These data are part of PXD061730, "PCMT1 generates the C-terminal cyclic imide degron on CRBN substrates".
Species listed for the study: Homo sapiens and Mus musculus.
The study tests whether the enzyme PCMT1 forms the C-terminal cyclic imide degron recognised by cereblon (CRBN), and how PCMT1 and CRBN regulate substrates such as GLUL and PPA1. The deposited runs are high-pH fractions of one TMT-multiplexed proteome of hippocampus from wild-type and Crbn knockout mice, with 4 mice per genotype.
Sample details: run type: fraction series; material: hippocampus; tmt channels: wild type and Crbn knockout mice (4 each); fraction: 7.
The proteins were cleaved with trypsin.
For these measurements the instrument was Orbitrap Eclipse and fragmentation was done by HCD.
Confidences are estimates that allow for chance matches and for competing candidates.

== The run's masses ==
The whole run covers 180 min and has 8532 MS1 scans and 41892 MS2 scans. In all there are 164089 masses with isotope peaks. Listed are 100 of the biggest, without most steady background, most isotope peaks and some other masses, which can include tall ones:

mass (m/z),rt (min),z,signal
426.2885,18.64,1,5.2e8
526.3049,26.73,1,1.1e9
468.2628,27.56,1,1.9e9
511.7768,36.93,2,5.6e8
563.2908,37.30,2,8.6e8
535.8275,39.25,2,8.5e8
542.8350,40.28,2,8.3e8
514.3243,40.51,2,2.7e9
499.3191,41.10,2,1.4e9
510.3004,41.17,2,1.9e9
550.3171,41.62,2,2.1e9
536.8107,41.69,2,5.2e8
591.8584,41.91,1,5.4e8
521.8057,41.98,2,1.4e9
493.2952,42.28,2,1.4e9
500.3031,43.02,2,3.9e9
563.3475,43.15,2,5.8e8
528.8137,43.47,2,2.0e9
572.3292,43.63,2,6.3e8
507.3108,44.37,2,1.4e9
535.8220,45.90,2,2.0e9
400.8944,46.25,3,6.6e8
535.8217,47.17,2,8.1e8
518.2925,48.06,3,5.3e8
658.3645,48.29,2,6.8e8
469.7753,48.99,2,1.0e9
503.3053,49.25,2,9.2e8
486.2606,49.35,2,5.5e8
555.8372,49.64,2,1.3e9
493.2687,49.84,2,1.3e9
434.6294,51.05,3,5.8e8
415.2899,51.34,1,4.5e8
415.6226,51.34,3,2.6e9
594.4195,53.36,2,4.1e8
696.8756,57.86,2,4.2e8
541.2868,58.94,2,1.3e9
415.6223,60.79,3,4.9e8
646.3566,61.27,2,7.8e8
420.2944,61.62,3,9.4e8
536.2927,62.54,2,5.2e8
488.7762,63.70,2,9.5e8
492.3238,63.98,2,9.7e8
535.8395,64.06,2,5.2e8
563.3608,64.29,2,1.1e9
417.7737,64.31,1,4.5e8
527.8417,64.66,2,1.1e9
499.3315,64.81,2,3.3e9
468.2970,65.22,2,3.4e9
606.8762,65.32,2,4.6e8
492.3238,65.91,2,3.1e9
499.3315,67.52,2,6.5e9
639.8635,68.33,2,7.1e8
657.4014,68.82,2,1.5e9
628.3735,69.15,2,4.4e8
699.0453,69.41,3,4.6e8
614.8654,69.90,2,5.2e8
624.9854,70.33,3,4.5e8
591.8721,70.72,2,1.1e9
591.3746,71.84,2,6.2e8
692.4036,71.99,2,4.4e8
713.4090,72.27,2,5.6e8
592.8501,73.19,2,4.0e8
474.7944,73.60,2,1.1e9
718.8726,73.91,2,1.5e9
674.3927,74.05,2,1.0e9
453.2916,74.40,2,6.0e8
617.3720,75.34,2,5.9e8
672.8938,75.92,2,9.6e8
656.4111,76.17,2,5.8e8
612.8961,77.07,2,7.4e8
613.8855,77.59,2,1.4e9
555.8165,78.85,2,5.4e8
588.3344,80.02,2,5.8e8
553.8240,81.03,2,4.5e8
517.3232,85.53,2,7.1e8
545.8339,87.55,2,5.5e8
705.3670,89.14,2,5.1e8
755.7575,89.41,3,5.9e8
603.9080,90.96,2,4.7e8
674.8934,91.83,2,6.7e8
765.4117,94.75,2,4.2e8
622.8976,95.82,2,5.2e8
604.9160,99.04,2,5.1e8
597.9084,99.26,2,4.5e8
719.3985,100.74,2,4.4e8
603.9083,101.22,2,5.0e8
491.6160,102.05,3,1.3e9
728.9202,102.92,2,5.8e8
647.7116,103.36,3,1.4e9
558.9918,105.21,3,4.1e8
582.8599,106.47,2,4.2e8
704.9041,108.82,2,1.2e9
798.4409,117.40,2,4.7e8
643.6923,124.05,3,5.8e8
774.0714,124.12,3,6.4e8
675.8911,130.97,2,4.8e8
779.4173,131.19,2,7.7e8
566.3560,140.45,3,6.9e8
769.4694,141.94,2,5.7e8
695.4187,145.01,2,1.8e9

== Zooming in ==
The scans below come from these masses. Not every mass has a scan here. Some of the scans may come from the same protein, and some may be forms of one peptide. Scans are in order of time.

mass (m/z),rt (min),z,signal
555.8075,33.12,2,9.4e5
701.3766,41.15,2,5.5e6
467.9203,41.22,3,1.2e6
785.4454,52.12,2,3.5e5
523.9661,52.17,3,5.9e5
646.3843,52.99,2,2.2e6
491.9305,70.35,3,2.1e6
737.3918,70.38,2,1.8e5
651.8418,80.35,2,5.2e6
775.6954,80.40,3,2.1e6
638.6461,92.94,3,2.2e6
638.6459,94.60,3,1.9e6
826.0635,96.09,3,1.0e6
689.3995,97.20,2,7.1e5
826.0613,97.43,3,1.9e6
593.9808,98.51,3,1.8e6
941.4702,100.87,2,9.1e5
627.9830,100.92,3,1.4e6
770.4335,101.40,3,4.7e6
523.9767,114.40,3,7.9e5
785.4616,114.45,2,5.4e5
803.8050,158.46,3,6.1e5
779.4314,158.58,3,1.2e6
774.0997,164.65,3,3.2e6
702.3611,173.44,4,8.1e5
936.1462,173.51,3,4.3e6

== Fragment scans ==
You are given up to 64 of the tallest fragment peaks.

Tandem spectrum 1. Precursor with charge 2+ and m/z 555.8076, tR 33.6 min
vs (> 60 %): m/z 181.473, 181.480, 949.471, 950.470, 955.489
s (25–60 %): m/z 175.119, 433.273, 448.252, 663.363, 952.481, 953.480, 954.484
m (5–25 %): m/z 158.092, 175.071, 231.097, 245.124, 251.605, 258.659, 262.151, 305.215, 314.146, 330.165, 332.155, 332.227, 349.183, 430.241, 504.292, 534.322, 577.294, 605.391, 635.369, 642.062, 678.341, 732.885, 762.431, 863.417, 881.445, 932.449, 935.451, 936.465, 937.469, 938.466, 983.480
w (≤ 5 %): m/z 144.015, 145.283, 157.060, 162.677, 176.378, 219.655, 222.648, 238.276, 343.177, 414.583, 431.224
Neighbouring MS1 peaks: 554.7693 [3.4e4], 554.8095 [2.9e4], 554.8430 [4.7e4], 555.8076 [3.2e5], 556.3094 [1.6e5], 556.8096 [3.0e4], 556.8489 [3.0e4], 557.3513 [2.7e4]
Leading candidate: [TMTpro]-QTEVSSR, probability 0.99
Annotated peaks:
175.119	y1
663.363	b3
448.252	y4
433.273	b1
158.092	y1-NH3
762.431	b4
678.341	y6
245.124	y2-NH3
534.322	b2
577.294	y5
332.155	y3-NH3
349.183	y3
430.241	y4-H2O
262.151	y2
635.369	a3
305.215	tag ion
330.165	internal TEV
431.224	y4-NH3

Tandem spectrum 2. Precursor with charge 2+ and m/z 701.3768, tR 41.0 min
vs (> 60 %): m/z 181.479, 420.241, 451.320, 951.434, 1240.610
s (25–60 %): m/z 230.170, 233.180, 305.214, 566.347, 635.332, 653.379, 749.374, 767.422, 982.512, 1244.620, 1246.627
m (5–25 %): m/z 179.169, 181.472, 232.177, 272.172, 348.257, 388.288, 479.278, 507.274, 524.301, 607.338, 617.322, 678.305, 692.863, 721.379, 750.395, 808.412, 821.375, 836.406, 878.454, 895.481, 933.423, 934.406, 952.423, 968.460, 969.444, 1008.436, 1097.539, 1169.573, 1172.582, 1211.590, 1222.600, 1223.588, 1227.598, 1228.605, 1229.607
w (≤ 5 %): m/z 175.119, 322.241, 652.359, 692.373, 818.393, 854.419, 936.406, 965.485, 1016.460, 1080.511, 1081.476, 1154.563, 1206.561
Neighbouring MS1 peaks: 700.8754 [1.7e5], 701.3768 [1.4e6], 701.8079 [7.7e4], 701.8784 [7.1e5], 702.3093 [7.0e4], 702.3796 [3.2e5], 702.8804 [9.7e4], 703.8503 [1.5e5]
Leading candidate: [TMTpro]-DSQNSDK[TMTpro], probability 0.99
Annotated peaks:
451.320	y1
420.241	b1
951.434	b6
982.512	y6
305.214	tag ion
749.374	b4
653.379	y3
767.422	y4
635.332	b3
566.347	y2
507.274	b2
836.406	b5
607.338	a3
721.379	a4
808.412	a5
617.322	b3-H2O
878.454	y5-NH3
692.863	prec-NH3^2+
934.406	b6-NH3
933.423	b6-H2O
750.395	y4-NH3
479.278	a2
895.481	y5
692.373	prec-H2O^2+
965.485	y6-NH3
818.393	b5-H2O

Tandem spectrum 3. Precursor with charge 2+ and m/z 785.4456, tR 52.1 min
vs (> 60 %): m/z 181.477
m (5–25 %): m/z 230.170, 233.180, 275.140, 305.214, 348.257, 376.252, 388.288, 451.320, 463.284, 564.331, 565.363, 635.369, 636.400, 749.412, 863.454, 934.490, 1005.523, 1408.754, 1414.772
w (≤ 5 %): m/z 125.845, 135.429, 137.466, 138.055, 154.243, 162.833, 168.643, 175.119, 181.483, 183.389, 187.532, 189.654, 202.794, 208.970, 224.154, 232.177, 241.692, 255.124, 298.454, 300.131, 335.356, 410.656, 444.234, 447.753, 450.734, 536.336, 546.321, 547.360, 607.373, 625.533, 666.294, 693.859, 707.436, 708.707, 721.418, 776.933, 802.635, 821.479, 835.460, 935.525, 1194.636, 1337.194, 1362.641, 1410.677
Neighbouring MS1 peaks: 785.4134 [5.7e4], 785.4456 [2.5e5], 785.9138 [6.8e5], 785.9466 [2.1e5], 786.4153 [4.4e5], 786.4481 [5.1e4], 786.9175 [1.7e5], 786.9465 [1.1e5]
Leading candidate: [TMTpro]-ASTANNAANK[TMTpro], probability 0.99
Annotated peaks:
305.214	tag ion
376.252	b1
451.320	y1
934.490	b7
565.363	y2
348.257	a1
749.412	b5
863.454	b6
463.284	b2
564.331	b3
636.400	y3
635.369	b4
1005.523	b8
707.436	y4
821.479	y5
1194.636	y9
546.321	b3-H2O
536.336	a3
835.460	a6
721.418	a5
935.525	y6
776.933	prec-NH3^2+
300.131	internal ANN
607.373	a4

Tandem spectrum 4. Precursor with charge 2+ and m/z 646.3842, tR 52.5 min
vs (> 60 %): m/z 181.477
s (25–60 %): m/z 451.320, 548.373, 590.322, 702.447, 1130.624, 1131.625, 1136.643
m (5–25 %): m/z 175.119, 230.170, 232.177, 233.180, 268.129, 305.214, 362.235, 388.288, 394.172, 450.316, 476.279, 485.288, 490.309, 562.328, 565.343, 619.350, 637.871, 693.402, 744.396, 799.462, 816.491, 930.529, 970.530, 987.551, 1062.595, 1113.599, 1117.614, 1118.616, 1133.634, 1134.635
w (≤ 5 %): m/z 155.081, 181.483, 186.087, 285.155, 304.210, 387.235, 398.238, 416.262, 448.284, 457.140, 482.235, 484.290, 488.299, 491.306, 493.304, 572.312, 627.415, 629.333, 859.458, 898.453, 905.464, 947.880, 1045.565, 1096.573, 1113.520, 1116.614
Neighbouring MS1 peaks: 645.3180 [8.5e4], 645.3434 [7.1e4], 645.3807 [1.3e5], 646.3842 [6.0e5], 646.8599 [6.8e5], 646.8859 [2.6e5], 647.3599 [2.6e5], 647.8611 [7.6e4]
Leading candidate: [TMTpro]-GNNGPPK[TMTpro], probability 0.98
Annotated peaks:
702.447	y4
451.320	y1
548.373	y2
590.322	b3
305.214	tag ion
476.279	b2
637.871	prec-NH3^2+
744.396	b5
562.328	a3
362.235	b1
816.491	y5
930.529	y6
799.462	y5-NH3
448.284	a2
572.312	b3-H2O
627.415	y3-H2O
629.333	b4-H2O

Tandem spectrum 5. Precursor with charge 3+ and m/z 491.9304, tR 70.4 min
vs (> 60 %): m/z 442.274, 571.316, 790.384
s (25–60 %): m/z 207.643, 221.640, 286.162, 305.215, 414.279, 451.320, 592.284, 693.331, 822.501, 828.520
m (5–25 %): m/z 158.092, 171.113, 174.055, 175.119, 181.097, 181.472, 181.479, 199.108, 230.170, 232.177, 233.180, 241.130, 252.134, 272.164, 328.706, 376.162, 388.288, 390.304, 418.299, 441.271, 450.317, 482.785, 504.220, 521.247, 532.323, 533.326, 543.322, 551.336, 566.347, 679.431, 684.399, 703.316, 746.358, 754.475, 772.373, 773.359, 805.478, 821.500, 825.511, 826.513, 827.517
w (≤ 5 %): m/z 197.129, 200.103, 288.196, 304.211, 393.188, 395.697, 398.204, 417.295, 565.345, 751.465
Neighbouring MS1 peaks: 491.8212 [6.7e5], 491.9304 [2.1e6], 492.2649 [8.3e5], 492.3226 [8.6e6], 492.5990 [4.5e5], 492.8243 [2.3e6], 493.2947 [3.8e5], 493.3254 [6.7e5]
Leading candidate: [TMTpro]-HEIPTAQW[Dioxidation]R, probability 0.90
Annotated peaks:
442.274	b1
790.384	y6
571.316	b2
221.640	b1^2+
693.331	y5
414.279	a1
592.284	y4
305.215	tag ion
286.162	b2^2+
376.162	y2-NH3
543.322	a2
175.119	y1
171.113	internal PT-CO
772.373	y6-H2O
521.247	y3
773.359	y6-NH3
181.097	internal PT-H2O
199.108	internal PT
158.092	y1-NH3
504.220	y3-NH3
684.399	b3
398.204	internal PTAQ
395.697	y6^2+
393.188	y2
200.103	internal AQ

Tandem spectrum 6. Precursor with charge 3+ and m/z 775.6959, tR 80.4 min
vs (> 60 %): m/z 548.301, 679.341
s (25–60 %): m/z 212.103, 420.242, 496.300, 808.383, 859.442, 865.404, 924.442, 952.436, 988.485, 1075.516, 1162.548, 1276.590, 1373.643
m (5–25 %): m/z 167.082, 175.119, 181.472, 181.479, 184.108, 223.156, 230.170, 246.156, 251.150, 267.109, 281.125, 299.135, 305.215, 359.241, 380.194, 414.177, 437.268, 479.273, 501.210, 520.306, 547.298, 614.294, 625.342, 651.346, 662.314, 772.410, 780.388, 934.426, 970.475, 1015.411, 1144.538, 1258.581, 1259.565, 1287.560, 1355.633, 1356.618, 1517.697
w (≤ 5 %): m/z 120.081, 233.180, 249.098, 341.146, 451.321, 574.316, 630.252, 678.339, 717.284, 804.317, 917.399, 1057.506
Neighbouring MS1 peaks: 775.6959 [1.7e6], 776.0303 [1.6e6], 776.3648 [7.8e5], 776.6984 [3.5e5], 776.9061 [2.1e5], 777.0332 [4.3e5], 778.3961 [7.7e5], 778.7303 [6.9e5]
Leading candidate: [TMTpro]-DQMEGSPNSSESFEHIAR, probability 0.99
Annotated peaks:
548.301	b2
679.341	b3
859.442	y7
420.242	b1
496.300	y4
1162.548	y10
952.436	b6
1075.516	y9
865.404	b5
808.383	b4
1276.590	y11
1373.643	y12
988.485	y8
924.442	a6
212.103	internal PN
934.426	b6-H2O
772.410	y6
175.119	y1
625.342	y5
246.156	y2
651.346	a3
359.241	y3
299.135	internal SPN
1259.565	y11-NH3
520.306	a2
184.108	internal PN-CO
251.150	internal HI
780.388	a4
1356.618	y12-NH3
479.273	y4-NH3
223.156	internal HI-CO
970.475	y8-H2O
305.215	tag ion
267.109	internal EH
501.210	internal SFEH
1517.697	y14
1258.581	y11-H2O
281.125	internal SPN-H2O
1144.538	y10-H2O
414.177	internal FEH
662.314	b3-NH3
1355.633	y12-H2O
380.194	internal EHI
249.098	internal EH-H2O
1057.506	y9-H2O
120.081	Imm-F

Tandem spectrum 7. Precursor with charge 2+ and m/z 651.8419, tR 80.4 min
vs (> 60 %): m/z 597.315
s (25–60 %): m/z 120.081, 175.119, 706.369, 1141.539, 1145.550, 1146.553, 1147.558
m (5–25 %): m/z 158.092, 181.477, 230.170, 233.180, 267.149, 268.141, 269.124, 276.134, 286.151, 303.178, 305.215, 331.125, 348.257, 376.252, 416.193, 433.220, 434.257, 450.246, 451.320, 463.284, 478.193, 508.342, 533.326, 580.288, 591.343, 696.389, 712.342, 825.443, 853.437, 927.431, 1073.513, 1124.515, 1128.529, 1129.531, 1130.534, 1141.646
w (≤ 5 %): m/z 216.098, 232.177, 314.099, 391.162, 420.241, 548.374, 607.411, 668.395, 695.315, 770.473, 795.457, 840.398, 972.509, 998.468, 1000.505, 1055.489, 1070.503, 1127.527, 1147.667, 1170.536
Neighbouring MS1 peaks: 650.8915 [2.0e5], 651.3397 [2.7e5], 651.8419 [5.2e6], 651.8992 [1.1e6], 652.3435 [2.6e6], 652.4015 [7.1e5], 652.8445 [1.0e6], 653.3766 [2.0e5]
Leading candidate: [TMTpro]-ASQDFFQR, probability 0.99
Annotated peaks:
597.315	y4
706.369	b4
175.119	y1
120.081	Imm-F
853.437	b5
376.252	b1
331.125	internal SQD
286.151	y2-NH3
305.215	tag ion
927.431	y7
450.246	y3
712.342	y5
580.288	y4-NH3
463.284	b2
433.220	y3-NH3
276.134	internal FQ
303.178	y2
348.257	a1
158.092	y1-NH3
825.443	a5
591.343	b3
478.193	internal SQDF
695.315	y5-NH3
216.098	internal SQ
1000.505	b6
972.509	a6
840.398	y6
391.162	internal QDF

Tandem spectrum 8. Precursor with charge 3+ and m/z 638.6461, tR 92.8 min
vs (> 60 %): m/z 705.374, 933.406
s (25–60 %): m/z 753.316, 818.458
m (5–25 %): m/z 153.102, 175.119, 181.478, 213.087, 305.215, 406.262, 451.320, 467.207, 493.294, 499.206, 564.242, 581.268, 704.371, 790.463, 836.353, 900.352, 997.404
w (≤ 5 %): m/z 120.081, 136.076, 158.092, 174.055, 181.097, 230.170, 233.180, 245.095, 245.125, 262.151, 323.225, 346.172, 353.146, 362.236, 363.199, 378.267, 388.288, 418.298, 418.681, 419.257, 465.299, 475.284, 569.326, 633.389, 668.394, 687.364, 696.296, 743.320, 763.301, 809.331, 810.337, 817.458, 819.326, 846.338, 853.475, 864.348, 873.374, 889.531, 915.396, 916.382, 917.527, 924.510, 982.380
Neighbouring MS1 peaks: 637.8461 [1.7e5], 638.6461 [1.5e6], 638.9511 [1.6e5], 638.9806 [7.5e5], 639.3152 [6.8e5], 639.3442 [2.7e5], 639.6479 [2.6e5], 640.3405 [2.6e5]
Leading candidate: [TMTpro]-TSPDLVPM[Oxidation]GDW[Dioxidation]TSR, probability 0.90
Annotated peaks:
705.374	b4
933.406	y8-CH4SO
818.458	b5
753.316	y6
836.353	y7-CH4SO
493.294	b2
581.268	y4
564.242	y4-NH3
406.262	b1
997.404	y8
790.463	a5
499.206	y8^2+
900.352	y7
467.207	y8-CH4SO^2+
175.119	y1
213.087	internal PD
305.215	tag ion
475.284	b2-H2O
917.527	b6
245.095	internal PM[Oxidation]
262.151	y2
363.199	y3
465.299	a2
889.531	a6
696.296	y5
346.172	y3-NH3
158.092	y1-NH3
245.125	y2-NH3
378.267	a1
687.364	b4-H2O

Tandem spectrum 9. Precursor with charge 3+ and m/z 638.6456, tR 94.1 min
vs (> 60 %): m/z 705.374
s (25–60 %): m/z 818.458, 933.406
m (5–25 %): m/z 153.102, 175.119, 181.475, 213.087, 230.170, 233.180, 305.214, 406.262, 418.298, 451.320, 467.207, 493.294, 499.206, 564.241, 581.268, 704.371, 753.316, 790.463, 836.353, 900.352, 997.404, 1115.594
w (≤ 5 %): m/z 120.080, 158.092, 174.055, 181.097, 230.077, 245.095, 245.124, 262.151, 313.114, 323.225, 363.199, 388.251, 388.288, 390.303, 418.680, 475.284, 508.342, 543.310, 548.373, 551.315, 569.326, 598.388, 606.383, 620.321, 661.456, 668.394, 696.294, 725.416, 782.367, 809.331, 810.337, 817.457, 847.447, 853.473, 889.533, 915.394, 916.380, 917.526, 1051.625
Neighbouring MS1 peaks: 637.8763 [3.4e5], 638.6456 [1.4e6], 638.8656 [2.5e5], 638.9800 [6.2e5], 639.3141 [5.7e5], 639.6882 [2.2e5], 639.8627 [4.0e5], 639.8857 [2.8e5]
Same precursor as scan 8. Recurring here: that scan's y2, y3, y4, y5, y6, y7, y8 and y8^2+.
Leading candidate: [TMTpro]-TSPDLVPM[Oxidation]GDW[Dioxidation]TSR, probability 0.90
Annotated peaks:
705.374	b4
933.406	y8-CH4SO
818.458	b5
753.316	y6
836.353	y7-CH4SO
493.294	b2
564.241	y4-NH3
581.268	y4
406.262	b1
305.214	tag ion
997.404	y8
467.207	y8-CH4SO^2+
499.206	y8^2+
790.463	a5
175.119	y1
900.352	y7
213.087	internal PD
917.526	b6
475.284	b2-H2O
262.151	y2
245.095	internal PM[Oxidation]
696.294	y5
363.199	y3
245.124	y2-NH3
158.092	y1-NH3
889.533	a6

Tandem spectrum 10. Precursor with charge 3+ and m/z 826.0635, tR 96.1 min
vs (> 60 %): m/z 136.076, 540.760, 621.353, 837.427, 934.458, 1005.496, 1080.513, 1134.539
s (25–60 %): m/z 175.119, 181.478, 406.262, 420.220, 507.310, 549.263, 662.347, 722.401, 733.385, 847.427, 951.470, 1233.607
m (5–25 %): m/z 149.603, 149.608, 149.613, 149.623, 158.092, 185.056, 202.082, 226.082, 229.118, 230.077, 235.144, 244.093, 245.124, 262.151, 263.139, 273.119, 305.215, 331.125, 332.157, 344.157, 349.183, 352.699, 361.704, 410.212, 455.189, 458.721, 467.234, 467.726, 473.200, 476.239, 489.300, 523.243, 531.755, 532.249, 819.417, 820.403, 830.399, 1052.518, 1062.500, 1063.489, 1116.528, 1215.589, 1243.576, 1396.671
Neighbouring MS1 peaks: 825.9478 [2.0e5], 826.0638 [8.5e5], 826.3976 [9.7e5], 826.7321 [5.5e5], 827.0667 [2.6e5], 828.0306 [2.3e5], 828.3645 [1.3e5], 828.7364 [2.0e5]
Leading candidate: [TMTpro]-TTNTDNEYVEASNAIEASSR, probability 0.99
Annotated peaks:
1080.513	b7
136.076	Imm-Y
1134.539	y11
837.427	b5
934.458	y9
621.353	b3
1005.496	y10
420.220	y4
1233.607	y12
951.470	b6
406.262	b1
549.263	y5
662.347	y6
847.427	y8
507.310	b2
733.385	y7
722.401	b4
175.119	y1
1243.576	b8
1116.528	y11-H2O
273.119	internal ASN
244.093	internal NE
235.144	internal YV-CO
1052.518	a7
226.082	internal NE-H2O
349.183	y3
1396.671	y13
229.118	internal VE
489.300	b2-H2O
1215.589	y12-H2O
344.157	internal ASNA
262.151	y2
1063.489	b7-NH3
202.082	internal SN
305.215	tag ion
230.077	internal DN
158.092	y1-NH3
332.157	y3-NH3
830.399	y8-NH3
263.139	internal YV
819.417	b5-H2O
331.125	internal NTD
245.124	y2-NH3
1062.500	b7-H2O

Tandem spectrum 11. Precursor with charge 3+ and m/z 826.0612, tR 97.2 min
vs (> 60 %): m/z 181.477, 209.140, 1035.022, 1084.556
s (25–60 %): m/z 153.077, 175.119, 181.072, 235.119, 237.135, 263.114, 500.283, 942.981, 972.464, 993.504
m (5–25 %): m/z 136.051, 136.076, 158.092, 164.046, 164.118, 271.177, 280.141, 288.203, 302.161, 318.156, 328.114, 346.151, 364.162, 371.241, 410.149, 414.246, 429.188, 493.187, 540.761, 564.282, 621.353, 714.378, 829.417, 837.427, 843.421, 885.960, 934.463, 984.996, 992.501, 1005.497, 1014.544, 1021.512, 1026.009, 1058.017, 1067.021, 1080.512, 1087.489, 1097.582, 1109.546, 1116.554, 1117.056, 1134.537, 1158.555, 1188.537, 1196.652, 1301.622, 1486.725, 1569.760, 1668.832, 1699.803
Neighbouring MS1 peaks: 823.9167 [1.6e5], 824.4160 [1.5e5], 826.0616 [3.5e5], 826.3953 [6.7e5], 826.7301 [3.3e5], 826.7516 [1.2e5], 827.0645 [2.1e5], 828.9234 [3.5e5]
The same precursor as scan 10. Shared peaks include scan 10's b3, b5, b7, y1, y9, y10 and y11.
Leading candidate: [TMTpro]-TTNTDNEYVEASNAIEASSR, probability 0.90
Annotated peaks:
175.119	y1
829.417	y8-H2O
136.076	Imm-Y
934.463	y9
837.427	b5
1080.512	b7
1134.537	y11
158.092	y1-NH3
1005.497	y10
621.353	b3

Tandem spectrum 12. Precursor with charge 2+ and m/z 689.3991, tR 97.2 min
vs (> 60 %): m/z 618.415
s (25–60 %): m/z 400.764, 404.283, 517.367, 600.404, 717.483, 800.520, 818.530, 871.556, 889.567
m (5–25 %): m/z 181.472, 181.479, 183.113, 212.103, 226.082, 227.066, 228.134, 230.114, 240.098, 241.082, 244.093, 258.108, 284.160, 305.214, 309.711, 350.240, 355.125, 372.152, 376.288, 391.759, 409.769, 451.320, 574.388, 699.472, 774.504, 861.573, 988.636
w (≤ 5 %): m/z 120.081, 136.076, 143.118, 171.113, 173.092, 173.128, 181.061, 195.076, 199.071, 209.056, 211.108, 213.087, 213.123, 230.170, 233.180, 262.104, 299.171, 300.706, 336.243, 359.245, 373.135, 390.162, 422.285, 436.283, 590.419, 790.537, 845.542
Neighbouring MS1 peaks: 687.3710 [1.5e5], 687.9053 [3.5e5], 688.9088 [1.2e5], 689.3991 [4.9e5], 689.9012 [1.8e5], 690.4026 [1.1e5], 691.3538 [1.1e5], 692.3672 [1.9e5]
Leading candidate: [TMTpro]-VLTVTAVQEN, probability 0.99
Annotated peaks:
618.415	b3
517.367	b2
404.283	b1
800.520	b5-H2O
717.483	b4
818.530	b5
871.556	b6-H2O
600.404	b3-H2O
889.567	b6
244.093	y2-H2O
699.472	b4-H2O
376.288	a1
372.152	y3-H2O
258.108	internal QE
228.134	internal VQ
305.214	tag ion
240.098	internal QE-H2O
230.114	internal QE-CO
988.636	b7
861.573	a6
590.419	a3
143.118	internal AV-CO
173.092	internal TA
390.162	y3
262.104	y2
299.171	internal AVQ
373.135	y3-NH3
171.113	internal AV
790.537	a5

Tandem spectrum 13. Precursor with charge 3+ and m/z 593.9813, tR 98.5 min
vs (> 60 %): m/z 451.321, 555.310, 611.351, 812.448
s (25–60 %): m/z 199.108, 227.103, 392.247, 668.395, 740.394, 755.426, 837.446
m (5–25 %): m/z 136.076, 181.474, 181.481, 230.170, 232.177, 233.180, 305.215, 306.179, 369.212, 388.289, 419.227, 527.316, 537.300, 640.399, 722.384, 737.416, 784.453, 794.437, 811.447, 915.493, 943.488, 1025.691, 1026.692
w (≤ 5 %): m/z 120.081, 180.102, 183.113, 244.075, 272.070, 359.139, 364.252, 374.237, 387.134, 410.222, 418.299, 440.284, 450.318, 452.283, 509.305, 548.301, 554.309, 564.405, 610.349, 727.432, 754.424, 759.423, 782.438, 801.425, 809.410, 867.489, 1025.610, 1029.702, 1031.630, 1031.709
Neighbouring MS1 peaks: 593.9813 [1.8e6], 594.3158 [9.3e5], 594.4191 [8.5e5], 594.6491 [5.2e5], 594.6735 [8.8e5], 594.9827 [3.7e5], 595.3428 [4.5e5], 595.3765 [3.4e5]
Leading candidate: [TMTpro]-SYLSGMPEC[Carbamidomethyl]K[TMTpro], probability 0.99
Annotated peaks:
812.448	b5
555.310	b2
611.351	y2
451.321	y1
837.446	y4
740.394	y3
199.108	internal PE-CO
392.247	b1
668.395	b3
755.426	b4
227.103	internal PE
419.227	y4^2+
794.437	b5-H2O
305.215	tag ion
943.488	b6
915.493	a6
527.316	a2
640.399	a3
722.384	y3-H2O
537.300	b2-H2O
306.179	y2^2+
737.416	b4-H2O
784.453	a5
136.076	Imm-Y
387.134	internal PEC[Carbamidomethyl]
727.432	a4
410.222	y4-H2O^2+
364.252	a1

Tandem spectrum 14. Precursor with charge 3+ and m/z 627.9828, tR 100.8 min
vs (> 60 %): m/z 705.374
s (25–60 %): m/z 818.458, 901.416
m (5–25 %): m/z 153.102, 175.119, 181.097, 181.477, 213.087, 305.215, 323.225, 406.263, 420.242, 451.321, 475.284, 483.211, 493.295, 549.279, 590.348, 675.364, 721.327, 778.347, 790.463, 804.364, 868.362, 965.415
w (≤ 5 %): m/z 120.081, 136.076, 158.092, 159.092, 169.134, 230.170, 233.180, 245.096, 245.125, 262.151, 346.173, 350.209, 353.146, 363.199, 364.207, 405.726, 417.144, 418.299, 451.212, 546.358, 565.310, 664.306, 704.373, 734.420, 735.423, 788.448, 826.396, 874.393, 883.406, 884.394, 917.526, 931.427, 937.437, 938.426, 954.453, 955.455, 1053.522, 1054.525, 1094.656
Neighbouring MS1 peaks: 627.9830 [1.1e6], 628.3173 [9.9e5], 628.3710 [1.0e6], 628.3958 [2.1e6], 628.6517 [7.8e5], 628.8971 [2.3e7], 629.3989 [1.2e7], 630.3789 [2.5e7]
Compared with scan 9, the neutral mass is about 31.99 Da lighter. Shared peaks include scan 9's b1, b2, b4, b5, b6, y1, y2 and y3. Moved by the same mass: scan 9's y4 to 549.279, y5 to 664.306, y6 to 721.327, y7 to 868.362, y8 to 965.415.
Leading candidate: [TMTpro]-TSPDLVPM[Oxidation]GDWTSR, probability 0.99
Annotated peaks:
705.374	b4
901.416	y8-CH4SO
818.458	b5
549.279	y4
493.295	b2
721.327	y6
804.364	y7-CH4SO
406.263	b1
590.348	b3
175.119	y1
965.415	y8
305.215	tag ion
868.362	y7
213.087	internal PD
790.463	a5
483.211	y8^2+
475.284	b2-H2O
451.212	y8-CH4SO^2+
159.092	Imm-W
158.092	y1-NH3
245.096	internal PM[Oxidation]
262.151	y2
917.526	b6
363.199	y3
245.125	y2-NH3
346.173	y3-NH3
664.306	y5
417.144	internal PM[Oxidation]GD

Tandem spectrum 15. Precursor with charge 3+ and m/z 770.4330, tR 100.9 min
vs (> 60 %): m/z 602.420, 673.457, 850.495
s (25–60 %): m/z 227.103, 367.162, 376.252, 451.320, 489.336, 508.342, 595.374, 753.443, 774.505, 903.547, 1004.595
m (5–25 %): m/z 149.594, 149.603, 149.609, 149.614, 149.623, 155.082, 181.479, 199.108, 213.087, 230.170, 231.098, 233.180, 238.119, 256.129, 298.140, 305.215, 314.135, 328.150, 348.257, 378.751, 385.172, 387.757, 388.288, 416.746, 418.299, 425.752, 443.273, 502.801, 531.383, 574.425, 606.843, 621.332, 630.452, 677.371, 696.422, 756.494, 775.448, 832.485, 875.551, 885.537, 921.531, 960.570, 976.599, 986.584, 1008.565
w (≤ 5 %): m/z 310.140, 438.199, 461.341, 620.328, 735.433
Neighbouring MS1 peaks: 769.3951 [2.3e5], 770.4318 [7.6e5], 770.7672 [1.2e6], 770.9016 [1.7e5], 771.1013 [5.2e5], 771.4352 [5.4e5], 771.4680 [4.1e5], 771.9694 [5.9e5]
Leading candidate: [TMTpro]-ALLATETPEASAPGTSGK[TMTpro], probability 0.99
Annotated peaks:
850.495	y6
602.420	b3
673.457	b4
489.336	b2
1004.595	b7
903.547	b6
227.103	internal PE
376.252	b1
774.505	b5
508.342	y2
595.374	y3
451.320	y1
753.443	y5
298.140	internal PEA
199.108	internal TP
756.494	b5-H2O
425.752	y6^2+
155.082	internal PG
696.422	y4
885.537	b6-H2O
305.215	tag ion
986.584	b7-H2O
832.485	y6-H2O
416.746	y6-H2O^2+
256.129	internal SAP
213.087	internal TE-H2O
348.257	a1
238.119	internal SAP-H2O
385.172	internal PEAS
976.599	a7
1008.565	y8
921.531	y7
231.098	internal TE
328.150	internal ETP
574.425	a3
875.551	a6
461.341	a2
735.433	y5-H2O
310.140	internal ETP-H2O

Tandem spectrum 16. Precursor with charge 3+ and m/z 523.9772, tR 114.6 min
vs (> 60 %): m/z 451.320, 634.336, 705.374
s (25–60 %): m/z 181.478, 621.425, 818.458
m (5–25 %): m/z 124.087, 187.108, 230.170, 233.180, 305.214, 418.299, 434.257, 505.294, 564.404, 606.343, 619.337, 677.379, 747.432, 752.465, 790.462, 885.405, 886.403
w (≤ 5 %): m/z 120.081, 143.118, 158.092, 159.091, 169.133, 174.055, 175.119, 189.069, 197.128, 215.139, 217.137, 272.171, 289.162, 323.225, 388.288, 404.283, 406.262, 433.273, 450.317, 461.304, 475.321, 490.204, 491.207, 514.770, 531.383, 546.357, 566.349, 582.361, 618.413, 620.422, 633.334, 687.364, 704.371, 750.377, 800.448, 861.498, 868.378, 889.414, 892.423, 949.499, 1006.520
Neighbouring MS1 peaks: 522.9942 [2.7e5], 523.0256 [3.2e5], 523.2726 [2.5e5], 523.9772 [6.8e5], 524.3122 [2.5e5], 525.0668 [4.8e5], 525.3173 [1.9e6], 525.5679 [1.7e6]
Leading candidate: [TMTpro]-EAEAIMGLK[TMTpro], probability 0.99
Annotated peaks:
705.374	b4
451.320	y1
634.336	b3
621.425	y3
818.458	b5
505.294	b2
434.257	b1
305.214	tag ion
677.379	a4
564.404	y2
752.465	y4
606.343	a3
790.462	a5
189.069	internal MG
687.364	b4-H2O
406.262	a1
1006.520	b7
949.499	b6
800.448	b5-H2O

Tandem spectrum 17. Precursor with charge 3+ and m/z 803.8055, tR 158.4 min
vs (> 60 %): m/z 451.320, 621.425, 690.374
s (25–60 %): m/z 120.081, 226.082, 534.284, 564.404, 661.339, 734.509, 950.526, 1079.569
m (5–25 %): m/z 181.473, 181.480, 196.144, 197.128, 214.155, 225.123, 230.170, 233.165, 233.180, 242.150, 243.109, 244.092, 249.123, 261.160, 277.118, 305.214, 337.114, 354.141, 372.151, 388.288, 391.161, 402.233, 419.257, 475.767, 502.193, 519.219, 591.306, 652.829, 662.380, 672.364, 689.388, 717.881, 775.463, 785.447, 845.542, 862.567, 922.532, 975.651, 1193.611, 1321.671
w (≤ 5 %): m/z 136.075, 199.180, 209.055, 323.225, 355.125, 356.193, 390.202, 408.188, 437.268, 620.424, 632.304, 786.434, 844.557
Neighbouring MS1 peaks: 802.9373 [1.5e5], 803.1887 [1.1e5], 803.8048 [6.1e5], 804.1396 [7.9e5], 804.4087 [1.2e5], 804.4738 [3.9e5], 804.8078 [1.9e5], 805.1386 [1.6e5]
Leading candidate: [TMTpro]-NN[Deamidated]GVLFENQLLQIGLK[TMTpro], probability 0.98
Annotated peaks:
621.425	y3
690.374	b4
451.320	y1
534.284	b2
950.526	b6
120.081	Imm-F
1079.569	b7
734.509	y4
564.404	y2
226.082	internal EN-H2O
591.306	b3
277.118	internal FE
243.109	internal NQ
662.380	a4
419.257	b1
1193.611	b8
305.214	tag ion
242.150	internal QL
862.567	y5
1321.671	b9
391.161	internal FEN
845.542	y5-NH3
975.651	y6
372.151	internal ENQ
214.155	internal QL-CO
261.160	internal LF
519.219	internal FENQ
249.123	internal FE-CO
233.165	internal LF-CO
785.447	b5-H2O
354.141	internal ENQ-H2O
244.092	internal EN
922.532	a6
672.364	b4-H2O
356.193	internal NQL
390.202	internal LFE
786.434	b5-NH3

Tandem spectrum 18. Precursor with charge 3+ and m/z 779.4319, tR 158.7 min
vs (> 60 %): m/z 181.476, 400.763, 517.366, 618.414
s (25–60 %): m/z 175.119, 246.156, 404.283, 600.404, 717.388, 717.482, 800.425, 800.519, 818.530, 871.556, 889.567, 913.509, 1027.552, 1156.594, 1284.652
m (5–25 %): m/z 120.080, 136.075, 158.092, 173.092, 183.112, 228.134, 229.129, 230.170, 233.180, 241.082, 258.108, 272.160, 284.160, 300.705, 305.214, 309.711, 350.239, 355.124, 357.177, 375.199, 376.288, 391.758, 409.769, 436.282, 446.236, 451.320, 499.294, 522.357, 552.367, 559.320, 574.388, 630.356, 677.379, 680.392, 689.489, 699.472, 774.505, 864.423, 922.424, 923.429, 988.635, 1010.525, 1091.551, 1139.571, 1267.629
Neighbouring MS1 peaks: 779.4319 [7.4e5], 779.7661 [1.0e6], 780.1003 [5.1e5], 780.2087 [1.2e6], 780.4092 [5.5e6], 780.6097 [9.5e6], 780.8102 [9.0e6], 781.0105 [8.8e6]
Relative to scan 12, this peptide measures about 958.49 Da heavier. Shared peaks include that scan's b1, b2, b3, b4, b5, b6 and b7.
Leading candidate: [TMTpro]-VLTVTAVQENLM[Oxidation]SALAEAR, probability 0.99
Annotated peaks:
618.414	b3
517.366	b2
404.283	b1
800.519	b5-H2O
717.482	b4
800.425	y8-CH4SO
246.156	y2
889.567	b6
600.404	b3-H2O
717.388	y7
818.530	b5
1027.552	y10-CH4SO
871.556	b6-H2O
1156.594	y11-CH4SO
175.119	y1
913.509	y9-CH4SO
1284.652	y12-CH4SO
988.635	b7
446.236	y4
630.356	y6
699.472	b4-H2O
559.320	y5
305.214	tag ion
864.423	y8
376.288	a1
228.134	internal VQ
375.199	y3
258.108	internal QE
357.177	internal VQE
158.092	y1-NH3
689.489	a4
229.129	y2-NH3
1091.551	y10
272.160	internal VTA
173.092	internal TA

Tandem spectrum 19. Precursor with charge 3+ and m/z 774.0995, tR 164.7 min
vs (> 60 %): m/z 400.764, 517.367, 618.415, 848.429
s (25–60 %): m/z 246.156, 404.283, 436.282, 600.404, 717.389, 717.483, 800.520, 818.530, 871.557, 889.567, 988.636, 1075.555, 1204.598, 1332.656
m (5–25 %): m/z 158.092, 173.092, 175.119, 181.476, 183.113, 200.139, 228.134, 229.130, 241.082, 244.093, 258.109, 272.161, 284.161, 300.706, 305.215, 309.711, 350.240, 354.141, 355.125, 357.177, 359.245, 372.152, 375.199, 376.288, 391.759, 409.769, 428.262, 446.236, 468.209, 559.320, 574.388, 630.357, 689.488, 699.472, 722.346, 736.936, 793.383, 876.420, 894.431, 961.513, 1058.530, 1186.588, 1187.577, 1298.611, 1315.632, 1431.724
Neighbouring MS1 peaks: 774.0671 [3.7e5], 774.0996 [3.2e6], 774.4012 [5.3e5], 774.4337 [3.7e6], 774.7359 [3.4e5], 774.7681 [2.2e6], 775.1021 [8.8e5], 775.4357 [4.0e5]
Relative to scan 18, the neutral mass is about 16.00 Da lighter. Recurring here: scan 18's b7, y1, y2, y3, y4, y5, y6 and y7. Moved by the same mass: scan 18's y8 to 848.429, y10 to 1075.555.
Leading candidate: [TMTpro]-VLTVTAVQENLMSALAEAR, probability 0.99
Annotated peaks:
618.415	b3
848.429	y8
517.367	b2
717.389	y7
889.567	b6
404.283	b1
717.483	b4
800.520	b5-H2O
818.530	b5
246.156	y2
1075.555	y10
600.404	b3-H2O
1204.598	y11
871.557	b6-H2O
988.636	b7
1332.656	y12
175.119	y1
961.513	y9
630.357	y6
699.472	b4-H2O
446.236	y4
228.134	internal VQ
1315.632	y12-NH3
559.320	y5
258.109	internal QE
376.288	a1
375.199	y3
1187.577	y11-NH3
354.141	internal QEN-H2O
372.152	internal QEN
357.177	internal VQE
229.130	y2-NH3
1058.530	y10-NH3
305.215	tag ion
158.092	y1-NH3
173.092	internal TA
272.161	internal VTA
1431.724	y13
1186.588	y11-H2O
689.488	a4
244.093	internal EN
200.139	internal VQ-CO
Likely also present: [TMTpro]-AC[Carbamidomethyl]ADATLSQITNNIDPVGR, 3+, precursor 774.07. Ions: y4 428.262, b4 722.346, b5 793.383, b6 894.431

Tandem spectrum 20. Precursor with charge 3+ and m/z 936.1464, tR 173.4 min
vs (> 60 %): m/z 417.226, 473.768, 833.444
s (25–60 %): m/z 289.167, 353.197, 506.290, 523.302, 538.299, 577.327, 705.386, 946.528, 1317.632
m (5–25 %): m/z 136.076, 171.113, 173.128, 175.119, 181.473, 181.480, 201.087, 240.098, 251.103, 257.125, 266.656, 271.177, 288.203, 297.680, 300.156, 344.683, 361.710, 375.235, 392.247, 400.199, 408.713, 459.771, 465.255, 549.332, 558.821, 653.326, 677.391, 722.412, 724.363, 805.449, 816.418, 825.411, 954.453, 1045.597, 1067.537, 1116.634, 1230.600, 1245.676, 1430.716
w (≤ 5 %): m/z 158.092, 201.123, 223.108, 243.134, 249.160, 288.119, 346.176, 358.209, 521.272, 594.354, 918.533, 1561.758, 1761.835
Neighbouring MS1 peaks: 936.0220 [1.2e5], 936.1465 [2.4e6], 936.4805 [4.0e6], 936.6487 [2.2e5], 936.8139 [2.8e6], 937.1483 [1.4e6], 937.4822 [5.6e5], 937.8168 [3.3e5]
Leading candidate: [TMTpro]-SNAQQIVAEMLSYLETADYSIR, probability 0.99
Annotated peaks:
833.444	b5
538.299	y4
705.386	b4
577.327	b3
506.290	b2
946.528	b6
1317.632	y11
825.411	y7
1067.537	y9
954.453	y8
175.119	y1
1230.600	y10
1045.597	b7
375.235	y3
653.326	y5
136.076	Imm-Y
1430.716	y12
1245.676	b9
724.363	y6
201.087	internal AE
251.103	internal SY
805.449	a5
392.247	b1
300.156	internal VAE
1116.634	b8
171.113	internal VA
257.125	internal QQ
677.391	a4
549.332	a3
173.128	internal LS-CO
271.177	y2-NH3
816.418	b5-NH3
288.203	y2
223.108	internal SY-CO
201.123	internal LS
1561.758	y13
918.533	a6
288.119	internal TAD
358.209	y3-NH3
158.092	y1-NH3
1761.835	y15
521.272	y4-NH3
243.134	internal LE

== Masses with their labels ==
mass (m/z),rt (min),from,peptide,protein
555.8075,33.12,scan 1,[TMTpro]-QTEVSSR,Tro
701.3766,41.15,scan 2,[TMTpro]-DSQNSDK[TMTpro],Vps11
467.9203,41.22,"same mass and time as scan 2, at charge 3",[TMTpro]-DSQNSDK[TMTpro],Vps11
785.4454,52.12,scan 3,[TMTpro]-ASTANNAANK[TMTpro],Tro
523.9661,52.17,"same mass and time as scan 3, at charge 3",[TMTpro]-ASTANNAANK[TMTpro],Tro
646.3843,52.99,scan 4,[TMTpro]-GNNGPPK[TMTpro],Prrc2c
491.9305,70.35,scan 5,[TMTpro]-HEIPTAQW[Dioxidation]R,Gart
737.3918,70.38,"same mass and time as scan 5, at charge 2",[TMTpro]-HEIPTAQW[Dioxidation]R,Gart
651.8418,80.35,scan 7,[TMTpro]-ASQDFFQR,Ap2a2
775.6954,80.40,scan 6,[TMTpro]-DQMEGSPNSSESFEHIAR,Prrc2c
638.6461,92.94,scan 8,[TMTpro]-TSPDLVPM[Oxidation]GDW[Dioxidation]TSR,Ap2a2
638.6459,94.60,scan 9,[TMTpro]-TSPDLVPM[Oxidation]GDW[Dioxidation]TSR,Ap2a2
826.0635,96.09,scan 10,[TMTpro]-TTNTDNEYVEASNAIEASSR,Tro
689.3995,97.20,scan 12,[TMTpro]-VLTVTAVQEN,Gart
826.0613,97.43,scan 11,[TMTpro]-TTNTDNEYVEASNAIEASSR,Tro
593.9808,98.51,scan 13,[TMTpro]-SYLSGMPEC[Carbamidomethyl]K[TMTpro],Ap2m1
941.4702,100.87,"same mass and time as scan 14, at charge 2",[TMTpro]-TSPDLVPM[Oxidation]GDWTSR,Ap2a2
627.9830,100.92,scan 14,[TMTpro]-TSPDLVPM[Oxidation]GDWTSR,Ap2a2
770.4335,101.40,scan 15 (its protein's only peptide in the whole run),[TMTpro]-ALLATETPEASAPGTSGK[TMTpro],Rsl1d1 (rests on one peptide)
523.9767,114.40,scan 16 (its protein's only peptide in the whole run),[TMTpro]-EAEAIMGLK[TMTpro],Evi5 (rests on one peptide)
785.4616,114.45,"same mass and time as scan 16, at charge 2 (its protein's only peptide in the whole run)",[TMTpro]-EAEAIMGLK[TMTpro],Evi5 (rests on one peptide)
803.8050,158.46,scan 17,[TMTpro]-NN[Deamidated]GVLFENQLLQIGLK[TMTpro],Ap2a2
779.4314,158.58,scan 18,[TMTpro]-VLTVTAVQENLM[Oxidation]SALAEAR,Gart
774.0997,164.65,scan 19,[TMTpro]-VLTVTAVQENLMSALAEAR,Gart
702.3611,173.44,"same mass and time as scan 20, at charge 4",[TMTpro]-SNAQQIVAEMLSYLETADYSIR,Ap2a2
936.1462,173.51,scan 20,[TMTpro]-SNAQQIVAEMLSYLETADYSIR,Ap2a2

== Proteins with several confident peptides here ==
- Scans 1, 3, 10 and 11: 3 peptides of Melanoma-associated antigen D1 (Tro, Q6DIC6). These scans cover residues 179-188, 241-260 and 345-351 of its 2087 residues.
- Scans 4 and 6: 2 peptides of Protein PRRC2C (Prrc2c, Q3TLH4). These scans cover residues 750-767 and 1529-1535 of its 2846 residues.
- Scans 5, 12, 18 and 19: 3 peptides of Trifunctional purine biosynthetic protein adenosine-3 (Gart, Q64737). These scans cover residues 117-125 and 386-404 of its 1010 residues.
- Scans 7, 8, 9, 14, 17 and 20: 4 peptides of AP-2 complex subunit alpha-2 (Ap2a2, P17427). These scans cover residues 178-191, 399-420, 712-727 and 832-839 of its 938 residues.